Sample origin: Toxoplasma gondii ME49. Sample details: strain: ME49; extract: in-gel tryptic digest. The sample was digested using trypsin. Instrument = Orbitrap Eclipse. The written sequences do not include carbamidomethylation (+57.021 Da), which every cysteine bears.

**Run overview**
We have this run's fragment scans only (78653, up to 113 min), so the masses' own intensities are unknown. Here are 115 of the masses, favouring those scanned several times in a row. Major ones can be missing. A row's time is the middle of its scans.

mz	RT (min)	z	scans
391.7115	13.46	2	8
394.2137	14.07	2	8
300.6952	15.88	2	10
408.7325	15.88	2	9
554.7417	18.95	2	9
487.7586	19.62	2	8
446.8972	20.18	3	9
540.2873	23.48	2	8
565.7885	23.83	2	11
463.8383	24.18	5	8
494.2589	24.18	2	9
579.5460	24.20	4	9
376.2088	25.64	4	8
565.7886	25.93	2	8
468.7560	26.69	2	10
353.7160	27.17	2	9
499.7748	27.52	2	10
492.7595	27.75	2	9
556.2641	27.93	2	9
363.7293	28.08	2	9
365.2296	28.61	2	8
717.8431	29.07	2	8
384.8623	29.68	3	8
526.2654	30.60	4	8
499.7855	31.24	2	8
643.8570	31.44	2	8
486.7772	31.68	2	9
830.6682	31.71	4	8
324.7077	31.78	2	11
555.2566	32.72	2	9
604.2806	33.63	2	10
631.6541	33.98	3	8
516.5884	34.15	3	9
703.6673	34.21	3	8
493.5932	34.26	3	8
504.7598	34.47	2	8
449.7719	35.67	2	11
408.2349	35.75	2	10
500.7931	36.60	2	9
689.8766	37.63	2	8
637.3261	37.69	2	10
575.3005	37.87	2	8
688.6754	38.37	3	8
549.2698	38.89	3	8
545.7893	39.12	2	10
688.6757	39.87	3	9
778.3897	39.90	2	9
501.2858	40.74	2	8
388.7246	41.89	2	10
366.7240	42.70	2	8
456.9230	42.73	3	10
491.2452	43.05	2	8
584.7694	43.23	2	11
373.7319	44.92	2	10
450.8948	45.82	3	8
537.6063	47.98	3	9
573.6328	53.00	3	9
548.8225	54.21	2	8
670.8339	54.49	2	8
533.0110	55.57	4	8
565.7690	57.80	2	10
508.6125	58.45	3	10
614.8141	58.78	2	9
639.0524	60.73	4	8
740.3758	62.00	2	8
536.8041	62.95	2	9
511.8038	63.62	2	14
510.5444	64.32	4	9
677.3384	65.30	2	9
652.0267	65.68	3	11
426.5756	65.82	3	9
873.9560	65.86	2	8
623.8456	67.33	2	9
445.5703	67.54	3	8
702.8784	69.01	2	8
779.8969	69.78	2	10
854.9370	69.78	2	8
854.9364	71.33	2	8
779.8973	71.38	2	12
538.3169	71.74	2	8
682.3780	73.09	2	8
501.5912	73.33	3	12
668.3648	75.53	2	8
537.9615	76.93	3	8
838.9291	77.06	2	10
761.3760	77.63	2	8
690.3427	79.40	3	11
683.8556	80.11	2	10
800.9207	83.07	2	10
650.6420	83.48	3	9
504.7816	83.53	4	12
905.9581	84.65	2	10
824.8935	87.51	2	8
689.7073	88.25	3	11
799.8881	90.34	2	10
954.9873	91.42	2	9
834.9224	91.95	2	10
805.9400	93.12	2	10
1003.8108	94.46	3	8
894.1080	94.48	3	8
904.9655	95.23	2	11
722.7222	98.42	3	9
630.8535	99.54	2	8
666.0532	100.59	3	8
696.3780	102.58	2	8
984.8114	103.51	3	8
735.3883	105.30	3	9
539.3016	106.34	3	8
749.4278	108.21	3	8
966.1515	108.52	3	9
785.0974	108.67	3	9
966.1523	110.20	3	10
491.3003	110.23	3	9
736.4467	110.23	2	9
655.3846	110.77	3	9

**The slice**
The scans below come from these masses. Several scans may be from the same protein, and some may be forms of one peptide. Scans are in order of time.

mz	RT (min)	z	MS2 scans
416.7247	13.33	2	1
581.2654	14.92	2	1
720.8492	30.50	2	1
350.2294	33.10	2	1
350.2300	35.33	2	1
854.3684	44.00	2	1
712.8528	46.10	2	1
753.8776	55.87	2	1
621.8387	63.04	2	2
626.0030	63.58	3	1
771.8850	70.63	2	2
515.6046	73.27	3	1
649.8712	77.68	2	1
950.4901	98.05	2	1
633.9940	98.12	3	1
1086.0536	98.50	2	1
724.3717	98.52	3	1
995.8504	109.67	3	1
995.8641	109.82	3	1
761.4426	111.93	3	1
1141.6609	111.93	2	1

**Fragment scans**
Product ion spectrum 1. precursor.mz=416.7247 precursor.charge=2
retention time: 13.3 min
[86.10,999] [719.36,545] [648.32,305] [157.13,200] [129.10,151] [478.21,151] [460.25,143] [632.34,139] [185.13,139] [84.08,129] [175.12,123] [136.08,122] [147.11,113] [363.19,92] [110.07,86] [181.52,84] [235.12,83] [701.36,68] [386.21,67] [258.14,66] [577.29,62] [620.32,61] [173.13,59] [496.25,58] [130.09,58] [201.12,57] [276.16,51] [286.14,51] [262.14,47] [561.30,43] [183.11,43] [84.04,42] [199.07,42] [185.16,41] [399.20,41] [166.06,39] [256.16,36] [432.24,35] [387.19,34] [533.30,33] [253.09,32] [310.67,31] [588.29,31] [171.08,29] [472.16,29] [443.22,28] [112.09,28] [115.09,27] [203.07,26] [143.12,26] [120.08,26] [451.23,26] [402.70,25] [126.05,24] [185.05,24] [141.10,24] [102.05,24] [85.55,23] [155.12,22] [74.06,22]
ID: IAAVDSEK [99%]
Interpreted peaks:
* 84.04 = imm(E-H2O)
* 84.08 = imm(K-NH3)
* 86.10 = imm(L/I)
* 102.05 = imm(E)
* 129.10 = y1-H2O
* 130.09 = y1-NH3
* 147.11 = y1
* 157.13 = a2
* 185.05 = int. DS-H2O
* 185.13 = b2
* 203.07 = int. DS
* 256.16 = b3
* 258.14 = y2-H2O
* 276.16 = y2
* 286.14 = int. AVD
* 363.19 = y3
* 478.21 = y4
* 577.29 = y5
* 648.32 = y6
* 701.36 = y7-H2O
* 719.36 = y7

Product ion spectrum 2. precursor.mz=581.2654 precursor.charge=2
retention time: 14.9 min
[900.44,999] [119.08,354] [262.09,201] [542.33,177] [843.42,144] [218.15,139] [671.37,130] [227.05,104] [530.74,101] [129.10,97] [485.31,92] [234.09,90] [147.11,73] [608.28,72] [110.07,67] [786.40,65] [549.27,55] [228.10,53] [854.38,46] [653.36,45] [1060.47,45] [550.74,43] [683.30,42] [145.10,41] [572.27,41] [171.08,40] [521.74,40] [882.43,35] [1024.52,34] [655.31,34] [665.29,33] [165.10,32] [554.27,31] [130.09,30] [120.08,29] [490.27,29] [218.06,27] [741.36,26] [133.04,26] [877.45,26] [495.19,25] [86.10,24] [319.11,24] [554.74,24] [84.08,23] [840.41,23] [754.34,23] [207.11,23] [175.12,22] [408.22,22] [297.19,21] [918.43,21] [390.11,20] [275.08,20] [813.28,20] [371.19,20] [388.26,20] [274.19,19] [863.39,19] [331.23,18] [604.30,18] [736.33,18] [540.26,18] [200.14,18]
ID: TCGGDEGPGIAK [99%]
Interpreted peaks:
* 84.08 = imm(K-NH3)
* 86.10 = imm(L/I)
* 129.10 = y1-H2O
* 130.09 = y1-NH3
* 133.04 = imm(C(cam))
* 147.11 = y1
* 200.14 = y2-H2O
* 218.06 = int. CG
* 218.15 = y2
* 234.09 = a2
* 262.09 = b2
* 275.08 = int. CGG
* 319.11 = b3
* 331.23 = y3
* 388.26 = y4
* 390.11 = int. CGGD
* 485.31 = y5
* 521.74 = y11-H2O++
* 530.74 = y11++
* 542.33 = y6
* 653.36 = y7-H2O
* 671.37 = y7
* 786.40 = y8
* 813.28 = b9-H2O
* 843.42 = y9
* 882.43 = y10-H2O
* 900.44 = y10
* 1060.47 = y11

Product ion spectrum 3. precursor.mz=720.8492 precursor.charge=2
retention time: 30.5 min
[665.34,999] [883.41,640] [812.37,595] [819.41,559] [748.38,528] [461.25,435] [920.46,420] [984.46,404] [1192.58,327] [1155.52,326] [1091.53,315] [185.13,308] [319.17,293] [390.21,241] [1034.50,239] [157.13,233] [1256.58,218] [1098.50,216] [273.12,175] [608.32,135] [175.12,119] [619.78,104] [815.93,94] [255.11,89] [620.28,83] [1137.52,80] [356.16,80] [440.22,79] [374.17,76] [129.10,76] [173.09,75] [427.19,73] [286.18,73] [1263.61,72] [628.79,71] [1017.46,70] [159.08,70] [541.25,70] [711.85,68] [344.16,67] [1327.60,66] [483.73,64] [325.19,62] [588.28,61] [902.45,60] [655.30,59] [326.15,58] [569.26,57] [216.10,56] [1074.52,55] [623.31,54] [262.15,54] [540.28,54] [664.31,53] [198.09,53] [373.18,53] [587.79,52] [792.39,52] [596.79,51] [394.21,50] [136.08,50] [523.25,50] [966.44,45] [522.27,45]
ID: LATGNTAM[Oxidation]GFAAGSR [99%]
Interpreted peaks:
* 157.13 = a2
* 159.08 = int. TG
* 173.09 = int. AT
* 175.12 = y1
* 185.13 = b2
* 198.09 = int. NT-H2O
* 216.10 = int. NT
* 255.11 = int. TGN-H2O
* 262.15 = y2
* 273.12 = int. TGN
* 286.18 = b3
* 319.17 = y3
* 325.19 = b4-H2O
* 344.16 = int. ATGN
* 373.18 = y4-NH3
* 374.17 = int. TGNT
* 390.21 = y4
* 440.22 = b5-NH3
* 461.25 = y5
* 483.73 = y10-H2O++
* 540.28 = b6-H2O
* 569.26 = y12-H2O++
* 596.79 = y13-CH4SO++
* 608.32 = y6
* 619.78 = y13-H2O++
* 620.28 = y13-NH3++
* 628.79 = y13++
* 655.30 = y14-H2O++
* 664.31 = y14++
* 665.34 = y7
* 711.85 = p-H2O++
* 748.38 = y8-CH4SO
* 812.37 = y8
* 819.41 = y9-CH4SO
* 883.41 = y9
* 920.46 = y10-CH4SO
* 966.44 = y10-H2O
* 984.46 = y10
* 1034.50 = y11-CH4SO
* 1091.53 = y12-CH4SO
* 1098.50 = y11
* 1137.52 = y12-H2O
* 1155.52 = y12
* 1192.58 = y13-CH4SO
* 1256.58 = y13
* 1263.61 = y14-CH4SO
* 1327.60 = y14

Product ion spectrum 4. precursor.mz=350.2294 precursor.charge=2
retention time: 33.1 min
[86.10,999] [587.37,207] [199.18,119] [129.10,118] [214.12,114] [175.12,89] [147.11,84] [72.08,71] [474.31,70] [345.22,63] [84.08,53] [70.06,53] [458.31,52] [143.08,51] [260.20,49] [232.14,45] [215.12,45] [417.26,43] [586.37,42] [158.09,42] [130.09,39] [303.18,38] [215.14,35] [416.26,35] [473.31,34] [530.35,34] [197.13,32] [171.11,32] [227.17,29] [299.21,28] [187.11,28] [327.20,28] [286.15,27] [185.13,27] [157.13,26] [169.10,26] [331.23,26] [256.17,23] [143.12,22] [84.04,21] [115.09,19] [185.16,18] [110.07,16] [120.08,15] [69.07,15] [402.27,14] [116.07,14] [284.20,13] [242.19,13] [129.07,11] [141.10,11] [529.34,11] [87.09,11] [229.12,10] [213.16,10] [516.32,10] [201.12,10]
ID: IGLIAGR [50%]; else LGIIAGR [50%]
Interpreted peaks for the leading candidate:
* 86.10 = imm(L/I)
* 129.07 = int. AG
* 143.12 = a2
* 157.13 = int. IA-CO
* 158.09 = y1-NH3
* 171.11 = b2
* 175.12 = y1
* 185.13 = int. IA
* 199.18 = int. LI-CO
* 215.12 = y2-NH3
* 227.17 = int. LI
* 232.14 = y2
* 284.20 = b3
* 286.15 = y3-NH3
* 303.18 = y3
* 416.26 = y4
* 529.34 = y5
* 586.37 = y6

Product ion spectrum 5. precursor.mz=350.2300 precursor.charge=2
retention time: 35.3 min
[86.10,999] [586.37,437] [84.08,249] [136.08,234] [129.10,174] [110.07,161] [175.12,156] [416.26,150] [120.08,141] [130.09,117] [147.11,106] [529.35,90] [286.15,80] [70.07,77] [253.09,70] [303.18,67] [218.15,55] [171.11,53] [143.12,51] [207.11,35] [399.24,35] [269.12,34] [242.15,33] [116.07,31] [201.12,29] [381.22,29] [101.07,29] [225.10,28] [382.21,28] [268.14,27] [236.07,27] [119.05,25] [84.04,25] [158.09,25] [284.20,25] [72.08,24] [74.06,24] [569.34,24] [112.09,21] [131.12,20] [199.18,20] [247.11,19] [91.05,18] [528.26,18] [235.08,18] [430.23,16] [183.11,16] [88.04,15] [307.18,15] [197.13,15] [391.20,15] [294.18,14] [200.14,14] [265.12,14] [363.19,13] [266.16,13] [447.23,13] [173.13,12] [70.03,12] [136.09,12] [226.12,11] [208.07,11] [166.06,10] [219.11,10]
ID: IGLIAGR [45%]; else LGIIAGR [45%]
Interpreted peaks for the leading candidate:
* 86.10 = imm(L/I)
* 112.09 = imm(R-NH3)
* 143.12 = a2
* 158.09 = y1-NH3
* 171.11 = b2
* 175.12 = y1
* 242.15 = int. IAG
* 284.20 = b3
* 286.15 = y3-NH3
* 303.18 = y3
* 399.24 = y4-NH3
* 416.26 = y4
* 529.35 = y5
* 569.34 = y6-NH3
* 586.37 = y6

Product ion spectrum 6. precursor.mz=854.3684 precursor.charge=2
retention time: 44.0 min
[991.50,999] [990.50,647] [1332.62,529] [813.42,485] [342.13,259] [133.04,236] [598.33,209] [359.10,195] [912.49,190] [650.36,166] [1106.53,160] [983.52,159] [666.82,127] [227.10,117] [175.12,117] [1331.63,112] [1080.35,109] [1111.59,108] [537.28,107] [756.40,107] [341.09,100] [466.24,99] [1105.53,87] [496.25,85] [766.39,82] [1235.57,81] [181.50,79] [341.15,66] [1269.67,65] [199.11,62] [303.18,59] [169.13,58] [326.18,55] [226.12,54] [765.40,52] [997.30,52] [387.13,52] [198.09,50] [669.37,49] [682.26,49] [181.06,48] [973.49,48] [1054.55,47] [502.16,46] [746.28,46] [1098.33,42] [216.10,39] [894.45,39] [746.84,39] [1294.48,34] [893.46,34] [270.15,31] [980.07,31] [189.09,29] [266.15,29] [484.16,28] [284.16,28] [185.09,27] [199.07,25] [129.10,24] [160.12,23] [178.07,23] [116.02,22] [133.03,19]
ID: ESCPEDPQDLAYQR [99%]
Interpreted peaks:
* 133.04 = imm(C(cam))
* 175.12 = y1
* 189.09 = a2
* 199.07 = b2-H2O
* 303.18 = y2
* 341.15 = int. DPQ
* 342.13 = int. PED
* 359.10 = b3-H2O
* 387.13 = int. CPE
* 466.24 = y3
* 502.16 = int. CPED
* 537.28 = y4
* 650.36 = y5
* 682.26 = int. PEDPQD
* 765.40 = y6
* 990.50 = y8
* 1105.53 = y9
* 1331.63 = y11

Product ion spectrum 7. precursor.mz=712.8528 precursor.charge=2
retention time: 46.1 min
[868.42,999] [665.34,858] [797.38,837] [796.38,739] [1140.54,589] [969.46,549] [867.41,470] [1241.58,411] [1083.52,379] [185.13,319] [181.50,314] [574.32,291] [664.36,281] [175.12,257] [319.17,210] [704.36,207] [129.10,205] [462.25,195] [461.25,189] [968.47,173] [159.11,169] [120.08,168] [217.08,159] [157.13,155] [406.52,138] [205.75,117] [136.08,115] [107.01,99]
Compared with scan 3, this peptide measures about 15.99 Da lighter. The peaks in common include scan 3's b2, y1, y3, y5 and y7. Moved by the same mass: scan 3's y8 to 796.38, y9 to 867.41, y10 to 968.47.
ID: LATGNTAMGFAAGSR [99%]
Interpreted peaks:
* 120.08 = imm(F)
* 157.13 = a2
* 175.12 = y1
* 185.13 = b2
* 319.17 = y3
* 461.25 = y5
* 665.34 = y7
* 796.38 = y8
* 867.41 = y9
* 968.47 = y10

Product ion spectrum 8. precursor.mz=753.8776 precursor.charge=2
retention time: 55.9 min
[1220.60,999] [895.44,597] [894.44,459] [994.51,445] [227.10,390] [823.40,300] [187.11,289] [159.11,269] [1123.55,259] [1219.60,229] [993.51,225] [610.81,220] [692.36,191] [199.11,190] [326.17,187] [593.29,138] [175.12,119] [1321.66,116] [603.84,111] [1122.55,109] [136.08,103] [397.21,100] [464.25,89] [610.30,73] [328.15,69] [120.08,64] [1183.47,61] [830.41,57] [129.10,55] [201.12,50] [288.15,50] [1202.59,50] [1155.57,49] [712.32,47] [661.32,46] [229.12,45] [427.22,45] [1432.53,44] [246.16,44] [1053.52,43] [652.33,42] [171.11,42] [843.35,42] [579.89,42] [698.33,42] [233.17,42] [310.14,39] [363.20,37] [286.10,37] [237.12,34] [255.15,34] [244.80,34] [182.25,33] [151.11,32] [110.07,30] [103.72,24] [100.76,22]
ID: SVTPEVAMVETTSR [99%]
Interpreted peaks:
* 159.11 = a2
* 175.12 = y1
* 187.11 = b2
* 288.15 = b3
* 310.14 = int. TPE-H2O
* 326.17 = int. PEV
* 328.15 = int. TPE
* 363.20 = y3
* 397.21 = int. PEVA
* 464.25 = y4
* 593.29 = y5
* 610.30 = y11++
* 692.36 = y6
* 823.40 = y7
* 894.44 = y8
* 993.51 = y9
* 1122.55 = y10
* 1219.60 = y11

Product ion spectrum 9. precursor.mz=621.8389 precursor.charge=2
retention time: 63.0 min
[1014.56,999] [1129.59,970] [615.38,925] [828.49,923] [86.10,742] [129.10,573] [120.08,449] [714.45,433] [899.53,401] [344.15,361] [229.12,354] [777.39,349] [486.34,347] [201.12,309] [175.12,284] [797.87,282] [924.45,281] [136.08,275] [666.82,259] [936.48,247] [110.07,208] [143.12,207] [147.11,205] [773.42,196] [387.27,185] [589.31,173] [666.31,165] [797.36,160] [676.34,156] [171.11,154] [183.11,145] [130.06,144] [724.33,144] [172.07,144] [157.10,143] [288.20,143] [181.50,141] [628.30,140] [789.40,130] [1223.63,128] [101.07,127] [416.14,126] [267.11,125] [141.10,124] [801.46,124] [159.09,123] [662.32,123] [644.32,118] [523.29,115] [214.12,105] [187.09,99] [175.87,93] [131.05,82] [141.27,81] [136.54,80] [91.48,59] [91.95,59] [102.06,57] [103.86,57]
ID: IDDANVEVVLR [99%]
Interpreted peaks:
* 86.10 = imm(L/I)
* 102.06 = imm(E)
* 175.12 = y1
* 201.12 = a2
* 229.12 = b2
* 288.20 = y2
* 344.15 = b3
* 387.27 = y3
* 416.14 = int. DDAN
* 486.34 = y4
* 615.38 = y5
* 714.45 = y6
* 828.49 = y7
* 899.53 = y8
* 1014.56 = y9
* 1129.59 = y10
Probable second peptide in the scan: GVGVLDVSTVYPNSEAKK (3+, m/z 621.67): y1 147.11, b2 157.10, b3 214.12, y7 773.42, y8 936.48, y11 1223.63

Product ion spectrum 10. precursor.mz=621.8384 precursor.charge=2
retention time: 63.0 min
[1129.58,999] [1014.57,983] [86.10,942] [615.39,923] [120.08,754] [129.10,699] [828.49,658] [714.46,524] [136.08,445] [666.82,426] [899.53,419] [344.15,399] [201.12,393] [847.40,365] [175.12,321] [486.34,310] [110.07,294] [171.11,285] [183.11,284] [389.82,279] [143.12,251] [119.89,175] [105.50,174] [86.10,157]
Same precursor as scan 9 and at about the same time. Shared peaks include that scan's y1, y4, y5, y6, y7, y8, y9 and y10.
ID: IDDANVEVVLR [99%]
Interpreted peaks:
* 86.10 = imm(L/I)
* 175.12 = y1
* 201.12 = a2
* 344.15 = b3
* 486.34 = y4
* 615.39 = y5
* 714.46 = y6
* 828.49 = y7
* 899.53 = y8
* 1014.57 = y9
* 1129.58 = y10

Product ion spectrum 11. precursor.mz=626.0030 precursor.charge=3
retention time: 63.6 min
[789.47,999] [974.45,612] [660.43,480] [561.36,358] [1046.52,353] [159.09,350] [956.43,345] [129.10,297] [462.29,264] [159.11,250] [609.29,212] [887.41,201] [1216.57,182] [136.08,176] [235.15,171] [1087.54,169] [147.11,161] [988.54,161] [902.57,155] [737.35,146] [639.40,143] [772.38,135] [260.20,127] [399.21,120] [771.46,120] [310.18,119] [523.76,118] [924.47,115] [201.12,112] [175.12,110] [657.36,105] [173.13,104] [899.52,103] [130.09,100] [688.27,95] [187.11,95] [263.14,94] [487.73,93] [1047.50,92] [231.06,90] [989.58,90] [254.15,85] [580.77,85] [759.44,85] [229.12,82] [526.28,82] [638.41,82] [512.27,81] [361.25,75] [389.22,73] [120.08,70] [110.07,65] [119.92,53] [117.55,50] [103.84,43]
ID: KAPSSSVDDSIEVVTTIK [99%]
Interpreted peaks:
* 129.10 = y1-H2O
* 130.09 = y1-NH3
* 147.11 = y1
* 159.11 = int. SV-CO
* 173.13 = int. SI-CO
* 187.11 = int. SV
* 201.12 = int. SI
* 229.12 = int. EV
* 231.06 = int. DD
* 260.20 = y2
* 361.25 = y3
* 462.29 = y4
* 487.73 = b10++
* 561.36 = y5
* 657.36 = b7
* 660.43 = y6
* 771.46 = y7-H2O
* 772.38 = b8
* 789.47 = y7
* 887.41 = b9
* 902.57 = y8
* 956.43 = b10-H2O
* 974.45 = b10
* 989.58 = y9
* 1087.54 = b11
* 1216.57 = b12

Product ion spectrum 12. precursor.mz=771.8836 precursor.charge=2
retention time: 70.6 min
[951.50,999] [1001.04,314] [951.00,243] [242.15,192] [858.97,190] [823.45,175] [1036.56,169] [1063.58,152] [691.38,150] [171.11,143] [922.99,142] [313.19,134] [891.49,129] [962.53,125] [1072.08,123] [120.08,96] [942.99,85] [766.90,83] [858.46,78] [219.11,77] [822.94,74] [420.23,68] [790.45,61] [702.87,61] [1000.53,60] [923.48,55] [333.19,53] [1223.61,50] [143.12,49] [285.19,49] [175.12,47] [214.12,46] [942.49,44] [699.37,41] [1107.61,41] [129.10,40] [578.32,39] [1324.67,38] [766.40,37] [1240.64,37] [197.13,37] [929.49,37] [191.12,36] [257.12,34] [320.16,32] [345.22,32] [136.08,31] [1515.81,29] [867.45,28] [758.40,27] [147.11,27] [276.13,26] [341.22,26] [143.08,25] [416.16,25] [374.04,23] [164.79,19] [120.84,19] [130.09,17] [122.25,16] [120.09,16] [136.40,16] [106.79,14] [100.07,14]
ID: FATCTATVGTLSWK [99%]
Interpreted peaks:
* 120.08 = imm(F)
* 129.10 = y1-H2O
* 130.09 = y1-NH3
* 147.11 = y1
* 191.12 = a2
* 219.11 = b2
* 320.16 = b3
* 333.19 = y2
* 420.23 = y3
* 691.38 = y6
* 790.45 = y7
* 891.49 = y8
* 962.53 = y9
* 1063.58 = y10
* 1223.61 = y11
* 1324.67 = y12
Probable second peptide in the scan: VAAAVGQALQFTATQRPAGEIGR (3+, m/z 771.42): b2 171.11, y1 175.12, b3 242.15, b4 313.19, y3 345.22, y7 699.37

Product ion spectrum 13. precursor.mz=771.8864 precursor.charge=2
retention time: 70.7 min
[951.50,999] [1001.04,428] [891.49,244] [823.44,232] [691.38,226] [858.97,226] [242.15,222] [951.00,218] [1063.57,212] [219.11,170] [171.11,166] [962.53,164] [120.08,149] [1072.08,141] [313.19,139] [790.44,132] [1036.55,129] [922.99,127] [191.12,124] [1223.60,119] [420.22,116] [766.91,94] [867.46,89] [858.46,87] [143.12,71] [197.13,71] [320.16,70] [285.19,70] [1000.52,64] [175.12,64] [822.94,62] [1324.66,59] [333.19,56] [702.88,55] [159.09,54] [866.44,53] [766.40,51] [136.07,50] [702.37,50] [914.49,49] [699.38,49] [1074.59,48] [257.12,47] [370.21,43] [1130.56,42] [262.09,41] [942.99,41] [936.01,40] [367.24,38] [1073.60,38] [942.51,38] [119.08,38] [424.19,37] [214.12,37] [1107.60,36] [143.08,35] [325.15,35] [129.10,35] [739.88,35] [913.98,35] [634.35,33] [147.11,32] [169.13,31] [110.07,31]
The same precursor as scan 12 and at about the same time. Shared peaks include scan 12's y3, y6, y7, y8, y9, y10, y11 and y12.
ID: FATCTATVGTLSWK [99%]
Interpreted peaks:
* 120.08 = imm(F)
* 129.10 = y1-H2O
* 147.11 = y1
* 159.09 = imm(W)
* 191.12 = a2
* 219.11 = b2
* 320.16 = b3
* 333.19 = y2
* 420.22 = y3
* 634.35 = y5
* 691.38 = y6
* 790.44 = y7
* 891.49 = y8
* 962.53 = y9
* 1063.57 = y10
* 1223.60 = y11
* 1324.66 = y12

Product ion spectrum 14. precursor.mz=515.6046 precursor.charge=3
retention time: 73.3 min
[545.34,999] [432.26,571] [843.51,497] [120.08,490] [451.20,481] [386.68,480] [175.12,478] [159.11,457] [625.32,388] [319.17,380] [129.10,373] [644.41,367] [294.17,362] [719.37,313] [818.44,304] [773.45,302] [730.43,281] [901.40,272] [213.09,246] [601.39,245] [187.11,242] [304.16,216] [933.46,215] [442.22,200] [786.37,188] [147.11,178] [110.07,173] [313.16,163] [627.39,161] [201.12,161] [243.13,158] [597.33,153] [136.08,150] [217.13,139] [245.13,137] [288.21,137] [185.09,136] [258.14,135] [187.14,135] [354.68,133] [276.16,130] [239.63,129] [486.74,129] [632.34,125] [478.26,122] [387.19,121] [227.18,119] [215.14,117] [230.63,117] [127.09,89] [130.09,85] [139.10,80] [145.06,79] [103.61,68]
ID: RHPSFM[Oxidation]EVLLGSR [99%]
Interpreted peaks:
* 110.07 = imm(H)
* 120.08 = imm(F)
* 145.06 = int. GS
* 175.12 = y1
* 185.09 = int. PS
* 187.11 = b3-H2O++
* 227.18 = int. LL
* 230.63 = b4-H2O++
* 239.63 = b4++
* 245.13 = y2-NH3
* 258.14 = int. LGS
* 276.16 = b2-H2O
* 294.17 = b2
* 304.16 = b5-H2O++
* 313.16 = b5++
* 319.17 = y3
* 386.68 = b6++
* 432.26 = y4
* 451.20 = b7++
* 478.26 = b4
* 545.34 = y5
* 625.32 = b5
* 627.39 = y6-NH3
* 644.41 = y6
* 773.45 = y7
* 901.40 = b7

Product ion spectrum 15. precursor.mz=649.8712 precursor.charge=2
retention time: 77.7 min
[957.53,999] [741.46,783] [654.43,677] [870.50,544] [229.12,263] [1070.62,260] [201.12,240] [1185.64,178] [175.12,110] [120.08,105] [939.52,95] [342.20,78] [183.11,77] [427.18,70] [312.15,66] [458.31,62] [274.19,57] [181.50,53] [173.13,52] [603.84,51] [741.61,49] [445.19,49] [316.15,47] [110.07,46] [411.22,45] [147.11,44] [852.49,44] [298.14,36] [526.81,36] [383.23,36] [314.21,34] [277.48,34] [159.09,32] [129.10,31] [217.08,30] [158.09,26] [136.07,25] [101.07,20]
ID: LDLSESPVAIVR [99%]
Interpreted peaks:
* 158.09 = y1-NH3
* 175.12 = y1
* 201.12 = a2
* 217.08 = int. SE
* 229.12 = b2
* 274.19 = y2
* 298.14 = int. DLS-H2O
* 316.15 = int. DLS
* 342.20 = b3
* 411.22 = b4-H2O
* 445.19 = int. DLSE
* 458.31 = y4
* 526.81 = y10-H2O++
* 654.43 = y6
* 741.46 = y7
* 852.49 = y8-H2O
* 870.50 = y8
* 939.52 = y9-H2O
* 957.53 = y9
* 1070.62 = y10
* 1185.64 = y11

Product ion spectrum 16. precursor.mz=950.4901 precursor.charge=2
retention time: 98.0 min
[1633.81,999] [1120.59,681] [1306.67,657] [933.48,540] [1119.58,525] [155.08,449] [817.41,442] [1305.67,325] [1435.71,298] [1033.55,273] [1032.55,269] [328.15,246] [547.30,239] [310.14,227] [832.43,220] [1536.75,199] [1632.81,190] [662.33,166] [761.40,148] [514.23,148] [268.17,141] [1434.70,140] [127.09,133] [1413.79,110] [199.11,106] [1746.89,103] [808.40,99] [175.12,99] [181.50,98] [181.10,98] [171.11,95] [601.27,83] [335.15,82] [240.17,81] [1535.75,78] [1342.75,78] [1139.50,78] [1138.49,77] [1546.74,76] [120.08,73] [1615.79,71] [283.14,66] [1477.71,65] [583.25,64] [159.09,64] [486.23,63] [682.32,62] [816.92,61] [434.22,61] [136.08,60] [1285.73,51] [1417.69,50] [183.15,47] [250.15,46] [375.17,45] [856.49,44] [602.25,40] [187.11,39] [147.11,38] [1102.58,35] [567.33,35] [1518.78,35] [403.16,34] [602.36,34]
ID: GPIPTEWSVTAVDLVCR [99%]
Interpreted peaks:
* 127.09 = a2
* 155.08 = b2
* 159.09 = imm(W)
* 171.11 = int. AV
* 175.12 = y1
* 181.10 = int. PT-H2O
* 187.11 = int. SV
* 199.11 = int. PT
* 240.17 = a3
* 250.15 = b3-H2O
* 268.17 = b3
* 310.14 = int. PTE-H2O
* 328.15 = int. PTE
* 335.15 = y2
* 403.16 = int. EWS
* 434.22 = y3
* 514.23 = int. PTEW
* 547.30 = y4
* 601.27 = int. PTEWS
* 662.33 = y5
* 761.40 = y6
* 832.43 = y7
* 933.48 = y8
* 1032.55 = y9
* 1033.55 = y9 isotope
* 1119.58 = y10
* 1120.59 = y10 isotope
* 1305.67 = y11
* 1417.69 = y12-NH3
* 1434.70 = y12
* 1535.75 = y13
* 1615.79 = y14-NH3
* 1632.81 = y14

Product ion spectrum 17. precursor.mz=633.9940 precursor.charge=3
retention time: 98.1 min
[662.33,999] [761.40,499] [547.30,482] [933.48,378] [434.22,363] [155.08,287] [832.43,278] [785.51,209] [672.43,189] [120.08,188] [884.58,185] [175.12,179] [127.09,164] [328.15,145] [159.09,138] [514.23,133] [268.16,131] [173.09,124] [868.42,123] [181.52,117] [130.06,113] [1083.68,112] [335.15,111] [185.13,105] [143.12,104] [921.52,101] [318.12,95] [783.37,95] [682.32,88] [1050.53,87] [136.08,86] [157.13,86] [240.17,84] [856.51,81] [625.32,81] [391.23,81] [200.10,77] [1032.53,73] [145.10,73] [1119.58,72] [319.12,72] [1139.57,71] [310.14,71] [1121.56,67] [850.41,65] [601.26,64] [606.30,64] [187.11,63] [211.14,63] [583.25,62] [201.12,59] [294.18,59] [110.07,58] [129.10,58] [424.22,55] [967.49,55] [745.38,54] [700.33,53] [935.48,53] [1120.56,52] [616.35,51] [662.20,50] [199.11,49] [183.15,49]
Same neutral mass as scan 16, in a different charge state and at about the same time. Shared peaks include that scan's y2, y3, y4, y5, y6, y7, y8 and y10.
ID: GPIPTEWSVTAVDLVCR [99%]
Interpreted peaks:
* 127.09 = a2
* 145.10 = int. TA-CO
* 155.08 = b2
* 159.09 = imm(W)
* 173.09 = int. TA
* 175.12 = y1
* 183.15 = int. PI-CO
* 187.11 = int. SV
* 199.11 = int. PT
* 201.12 = int. VT
* 211.14 = int. PI
* 240.17 = a3
* 268.16 = b3
* 310.14 = int. PTE-H2O
* 318.12 = y2-NH3
* 328.15 = int. PTE
* 335.15 = y2
* 434.22 = y3
* 514.23 = int. PTEW
* 547.30 = y4
* 601.26 = int. PTEWS
* 662.33 = y5
* 700.33 = int. PTEWSV
* 761.40 = y6
* 832.43 = y7
* 850.41 = b8-H2O
* 868.42 = b8
* 933.48 = y8
* 967.49 = b9
* 1050.53 = b10-H2O
* 1119.58 = y10
* 1121.56 = b11-H2O
* 1139.57 = b11

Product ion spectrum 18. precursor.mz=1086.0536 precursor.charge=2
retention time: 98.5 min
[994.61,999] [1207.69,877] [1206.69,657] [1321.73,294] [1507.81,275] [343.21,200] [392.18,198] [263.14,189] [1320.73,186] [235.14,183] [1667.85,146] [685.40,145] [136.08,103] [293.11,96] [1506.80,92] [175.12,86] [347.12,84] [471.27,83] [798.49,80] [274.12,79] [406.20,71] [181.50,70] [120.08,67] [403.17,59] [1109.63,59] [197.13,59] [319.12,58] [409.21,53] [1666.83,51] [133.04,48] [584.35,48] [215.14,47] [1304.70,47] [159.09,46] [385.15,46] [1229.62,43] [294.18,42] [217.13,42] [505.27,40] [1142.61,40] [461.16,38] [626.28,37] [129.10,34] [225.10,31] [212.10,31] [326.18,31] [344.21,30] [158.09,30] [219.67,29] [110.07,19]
ID: VYELCWNPDPVITLQPAR [99%]
Interpreted peaks:
* 133.04 = imm(C(cam))
* 136.08 = imm(Y)
* 158.09 = y1-NH3
* 159.09 = imm(W)
* 175.12 = y1
* 197.13 = int. PV
* 212.10 = int. NP
* 215.14 = int. IT
* 235.14 = a2
* 263.14 = b2
* 274.12 = int. LC
* 293.11 = int. YE
* 319.12 = int. CW-CO
* 326.18 = y3-NH3
* 343.21 = y3
* 347.12 = int. CW
* 385.15 = int. ELC-H2O
* 392.18 = b3
* 403.17 = int. ELC
* 406.20 = int. YEL
* 409.21 = int. PDPV
* 471.27 = y4
* 505.27 = b4
* 584.35 = y5
* 685.40 = y6
* 798.49 = y7
* 994.61 = y9
* 1109.63 = y10
* 1206.69 = y11
* 1207.69 = y11 isotope
* 1320.73 = y12
* 1321.73 = y12 isotope
* 1506.80 = y13
* 1666.83 = y14

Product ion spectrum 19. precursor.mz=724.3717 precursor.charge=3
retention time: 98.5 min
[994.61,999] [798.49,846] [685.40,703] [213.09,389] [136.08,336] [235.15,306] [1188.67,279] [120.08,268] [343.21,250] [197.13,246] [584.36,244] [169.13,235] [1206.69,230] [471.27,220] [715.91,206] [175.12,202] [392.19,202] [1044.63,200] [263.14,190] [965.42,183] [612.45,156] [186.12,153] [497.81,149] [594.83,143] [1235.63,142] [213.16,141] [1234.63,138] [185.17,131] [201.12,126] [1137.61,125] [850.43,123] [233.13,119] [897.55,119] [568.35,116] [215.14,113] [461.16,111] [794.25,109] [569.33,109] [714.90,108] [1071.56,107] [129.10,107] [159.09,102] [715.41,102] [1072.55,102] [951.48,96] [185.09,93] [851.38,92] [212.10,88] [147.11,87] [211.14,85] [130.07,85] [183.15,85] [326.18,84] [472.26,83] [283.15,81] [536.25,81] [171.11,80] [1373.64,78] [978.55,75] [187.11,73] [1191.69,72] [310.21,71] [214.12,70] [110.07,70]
The same neutral mass as scan 18, at another charge and at about the same time. The peaks in common include scan 18's y1, y3, y4, y5, y6, y7, y9 and y11.
ID: VYELCWNPDPVITLQPAR [99%]
Interpreted peaks:
* 136.08 = imm(Y)
* 159.09 = imm(W)
* 169.13 = int. PV-CO
* 175.12 = y1
* 185.09 = int. PD-CO
* 185.17 = int. VI-CO
* 197.13 = int. PV
* 212.10 = int. NP
* 213.09 = int. PD
* 213.16 = int. VI
* 215.14 = int. IT
* 235.15 = a2
* 263.14 = b2
* 310.21 = int. PVI
* 326.18 = y3-NH3
* 343.21 = y3
* 392.19 = b3
* 471.27 = y4
* 497.81 = y9++
* 584.36 = y5
* 685.40 = y6
* 798.49 = y7
* 851.38 = b6
* 897.55 = y8
* 965.42 = b7
* 994.61 = y9
* 1188.67 = y11-H2O
* 1206.69 = y11
* 1373.64 = b11

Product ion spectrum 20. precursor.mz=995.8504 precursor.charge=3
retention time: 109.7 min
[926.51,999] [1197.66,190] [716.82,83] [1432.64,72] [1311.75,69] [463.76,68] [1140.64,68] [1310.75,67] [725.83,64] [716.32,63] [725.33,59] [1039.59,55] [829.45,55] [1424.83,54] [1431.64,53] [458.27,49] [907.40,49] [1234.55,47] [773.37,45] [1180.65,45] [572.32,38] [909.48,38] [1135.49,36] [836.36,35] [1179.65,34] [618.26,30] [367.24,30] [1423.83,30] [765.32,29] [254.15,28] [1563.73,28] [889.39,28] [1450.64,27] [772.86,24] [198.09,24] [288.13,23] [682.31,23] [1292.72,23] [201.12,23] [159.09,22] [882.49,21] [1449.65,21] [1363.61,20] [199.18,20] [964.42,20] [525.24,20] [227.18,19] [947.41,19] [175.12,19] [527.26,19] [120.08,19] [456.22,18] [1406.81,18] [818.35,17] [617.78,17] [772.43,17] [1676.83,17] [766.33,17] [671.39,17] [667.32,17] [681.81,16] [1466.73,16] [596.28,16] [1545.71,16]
ID: WTSQDFAAGGGGVQSILIGTLPGTVNPVSR [99%]
Interpreted peaks:
* 120.08 = imm(F)
* 159.09 = imm(W)
* 175.12 = y1
* 199.18 = int. IL-CO
* 201.12 = int. SI
* 227.18 = int. IL
* 288.13 = b2
* 458.27 = y4
* 463.76 = y9++
* 572.32 = y5
* 671.39 = y6
* 765.32 = b6
* 772.43 = y7
* 818.35 = b7-H2O
* 829.45 = y8
* 836.36 = b7
* 889.39 = b8-H2O
* 907.40 = b8
* 909.48 = y9-NH3
* 926.51 = y9
* 964.42 = b9
* 1039.59 = y10
* 1135.49 = b12
* 1140.64 = y11
* 1179.65 = y12-H2O
* 1180.65 = y12-H2O isotope
* 1197.66 = y12
* 1234.55 = b13
* 1292.72 = y13-H2O
* 1310.75 = y13
* 1311.75 = y13 isotope
* 1406.81 = y14-NH3
* 1423.83 = y14
* 1431.64 = b15-H2O
* 1432.64 = b15-NH3
* 1449.65 = b15
* 1450.64 = b15 isotope
* 1545.71 = b16-NH3

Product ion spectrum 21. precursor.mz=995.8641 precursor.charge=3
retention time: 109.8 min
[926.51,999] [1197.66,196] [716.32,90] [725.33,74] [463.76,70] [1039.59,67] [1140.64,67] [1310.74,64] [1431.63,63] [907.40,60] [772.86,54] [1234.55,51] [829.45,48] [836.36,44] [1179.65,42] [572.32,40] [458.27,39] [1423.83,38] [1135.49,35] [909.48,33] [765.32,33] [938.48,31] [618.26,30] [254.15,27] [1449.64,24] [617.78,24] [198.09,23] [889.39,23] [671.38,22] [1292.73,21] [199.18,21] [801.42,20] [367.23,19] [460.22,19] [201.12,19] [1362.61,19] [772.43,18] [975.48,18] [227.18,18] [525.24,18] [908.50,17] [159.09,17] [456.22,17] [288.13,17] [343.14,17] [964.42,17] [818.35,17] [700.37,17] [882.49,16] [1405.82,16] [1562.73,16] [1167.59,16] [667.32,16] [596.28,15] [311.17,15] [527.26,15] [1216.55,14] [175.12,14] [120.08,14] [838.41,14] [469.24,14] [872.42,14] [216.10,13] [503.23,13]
The same precursor as scan 20 and at about the same time. Recurring here: that scan's y8, y9, y9++, y10, y11, y12, y13 and y14.
ID: WTSQDFAAGGGGVQSILIGTLPGTVNPVSR [90%]
Interpreted peaks:
* 120.08 = imm(F)
* 159.09 = imm(W)
* 175.12 = y1
* 198.09 = int. SQ-H2O
* 199.18 = int. IL-CO
* 201.12 = int. SI
* 216.10 = int. SQ
* 227.18 = int. IL
* 288.13 = b2
* 311.17 = int. VNP
* 458.27 = y4
* 463.76 = y9++
* 469.24 = int. PGTVN
* 503.23 = b4
* 572.32 = y5
* 671.38 = y6
* 765.32 = b6
* 772.43 = y7
* 818.35 = b7-H2O
* 829.45 = y8
* 836.36 = b7
* 889.39 = b8-H2O
* 907.40 = b8
* 908.50 = y9-H2O
* 909.48 = y9-NH3
* 926.51 = y9
* 964.42 = b9
* 1039.59 = y10
* 1135.49 = b12
* 1140.64 = y11
* 1179.65 = y12-H2O
* 1197.66 = y12
* 1216.55 = b13-H2O
* 1234.55 = b13
* 1292.73 = y13-H2O
* 1310.74 = y13
* 1362.61 = b14
* 1405.82 = y14-H2O
* 1423.83 = y14
* 1431.63 = b15-H2O
* 1449.64 = b15
* 1562.73 = b16

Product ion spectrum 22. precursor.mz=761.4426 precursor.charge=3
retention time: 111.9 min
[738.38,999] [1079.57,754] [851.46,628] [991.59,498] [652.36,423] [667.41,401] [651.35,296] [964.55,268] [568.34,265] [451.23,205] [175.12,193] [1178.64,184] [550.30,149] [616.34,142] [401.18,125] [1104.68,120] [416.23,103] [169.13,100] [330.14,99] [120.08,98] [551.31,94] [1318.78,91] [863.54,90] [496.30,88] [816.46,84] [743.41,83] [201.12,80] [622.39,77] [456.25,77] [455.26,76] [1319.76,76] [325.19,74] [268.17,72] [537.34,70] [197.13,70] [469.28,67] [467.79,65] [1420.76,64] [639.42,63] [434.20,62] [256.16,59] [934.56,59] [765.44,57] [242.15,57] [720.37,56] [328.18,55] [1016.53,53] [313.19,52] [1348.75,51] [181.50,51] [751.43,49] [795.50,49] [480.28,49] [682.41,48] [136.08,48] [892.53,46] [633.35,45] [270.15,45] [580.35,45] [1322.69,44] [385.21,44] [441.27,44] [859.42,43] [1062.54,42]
ID: VGVAQIVPVAGLVDLISTVFER [99%]
Interpreted peaks:
* 120.08 = imm(F)
* 169.13 = int. VP-CO
* 175.12 = y1
* 197.13 = int. VP
* 201.12 = int. IS
* 242.15 = int. QI
* 256.16 = b3
* 268.17 = int. PVA
* 313.19 = int. AQI
* 325.19 = int. PVAG
* 328.18 = int. LVD
* 385.21 = int. GLVD
* 434.20 = y3-NH3
* 441.27 = int. LVDL
* 451.23 = y3
* 455.26 = b5
* 537.34 = int. PVAGLV
* 550.30 = y4
* 551.31 = b6-NH3
* 568.34 = b6
* 639.42 = a7
* 651.35 = y5
* 667.41 = b7
* 720.37 = y6-H2O
* 738.38 = y6
* 851.46 = y7
* 863.54 = b9
* 934.56 = b10
* 964.55 = y8
* 991.59 = b11
* 1079.57 = y9
* 1104.68 = b12
* 1178.64 = y10
* 1318.78 = b14
* 1348.75 = y12

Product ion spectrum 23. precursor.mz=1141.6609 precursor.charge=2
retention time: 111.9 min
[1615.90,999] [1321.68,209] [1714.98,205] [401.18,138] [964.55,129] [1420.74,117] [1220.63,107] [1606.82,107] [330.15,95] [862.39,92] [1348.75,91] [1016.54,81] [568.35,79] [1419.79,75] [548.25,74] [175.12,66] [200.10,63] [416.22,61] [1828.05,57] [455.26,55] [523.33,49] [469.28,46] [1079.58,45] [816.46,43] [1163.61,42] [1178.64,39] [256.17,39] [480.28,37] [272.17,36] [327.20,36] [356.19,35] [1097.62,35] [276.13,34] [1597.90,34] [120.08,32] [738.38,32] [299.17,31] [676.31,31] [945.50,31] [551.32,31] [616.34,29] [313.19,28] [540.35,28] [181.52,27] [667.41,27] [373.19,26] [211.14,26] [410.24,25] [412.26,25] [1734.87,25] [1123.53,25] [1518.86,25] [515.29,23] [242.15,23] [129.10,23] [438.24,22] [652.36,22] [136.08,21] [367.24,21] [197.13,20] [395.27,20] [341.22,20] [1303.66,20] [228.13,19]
Same neutral mass as scan 22, at another charge and at about the same time. The peaks in common include that scan's b6, b7, y1, y6, y8, y9, y10 and y12.
ID: VGVAQIVPVAGLVDLISTVFER [99%]
Interpreted peaks:
* 120.08 = imm(F)
* 129.10 = a2
* 175.12 = y1
* 197.13 = int. VP
* 200.10 = int. AQ
* 228.13 = int. GVA
* 242.15 = int. QI
* 256.17 = b3
* 299.17 = int. VAQ
* 313.19 = int. AQI
* 327.20 = b4
* 341.22 = int. QIV
* 356.19 = int. GVAQ
* 367.24 = int. VPVA
* 412.26 = int. VAQI
* 438.24 = b5-NH3
* 455.26 = b5
* 540.35 = a6
* 551.32 = b6-NH3
* 568.35 = b6
* 667.41 = b7
* 738.38 = y6
* 964.55 = y8
* 1079.58 = y9
* 1178.64 = y10
* 1348.75 = y12
* 1419.79 = y13
* 1518.86 = y14
* 1597.90 = y15-H2O
* 1615.90 = y15
* 1714.98 = y16
* 1828.05 = y17

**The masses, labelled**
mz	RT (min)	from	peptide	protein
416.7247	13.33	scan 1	IAAVDSEK	TGRH88_015880
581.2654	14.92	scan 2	TCGGDEGPGIAK	TGRH88_015880
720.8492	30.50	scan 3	LATGNTAM[Oxidation]GFAAGSR	TGRH88_015880
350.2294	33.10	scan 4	IGLIAGR (I or L uncertain)	TGRH88_015880
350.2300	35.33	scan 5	IGLIAGR (I or L uncertain)	TGRH88_015880
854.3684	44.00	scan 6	ESCPEDPQDLAYQR	TGRH88_015880
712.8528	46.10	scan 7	LATGNTAMGFAAGSR	TGRH88_015880
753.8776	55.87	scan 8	SVTPEVAMVETTSR	TGRH88_015880
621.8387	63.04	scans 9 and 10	IDDANVEVVLR	TGRH88_015880
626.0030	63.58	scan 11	KAPSSSVDDSIEVVTTIK	TGRH88_015880
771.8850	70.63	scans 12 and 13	FATCTATVGTLSWK	TGRH88_015880
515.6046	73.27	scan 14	RHPSFM[Oxidation]EVLLGSR	TGRH88_015880
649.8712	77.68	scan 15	LDLSESPVAIVR	TGRH88_015880
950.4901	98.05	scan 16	GPIPTEWSVTAVDLVCR	TGRH88_015880
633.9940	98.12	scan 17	GPIPTEWSVTAVDLVCR	TGRH88_015880
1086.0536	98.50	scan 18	VYELCWNPDPVITLQPAR	TGRH88_015880
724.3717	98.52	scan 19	VYELCWNPDPVITLQPAR	TGRH88_015880
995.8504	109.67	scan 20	WTSQDFAAGGGGVQSILIGTLPGTVNPVSR	TGRH88_015880
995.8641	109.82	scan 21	WTSQDFAAGGGGVQSILIGTLPGTVNPVSR	TGRH88_015880
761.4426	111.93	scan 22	VGVAQIVPVAGLVDLISTVFER	TGRH88_015880
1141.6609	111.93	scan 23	VGVAQIVPVAGLVDLISTVFER	TGRH88_015880

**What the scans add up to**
- Scans 1, 2, 3, 4, 5, 6, 7, 8, 9, 10, 11, 12, 13, 14, 15, 16, 17, 18, 19, 20, 21, 22 and 23: 15 peptides of Cysteine repeat modular protein B (TGRH88_015880, A0A7J6KC99). These scans cover residues 2558-2571, 2600-2617, 2622-2654, 2711-2718, 2724-2753, 2814-2834, 2903-2933, 2950-2973 and 3032-3077 of its 7603 residues.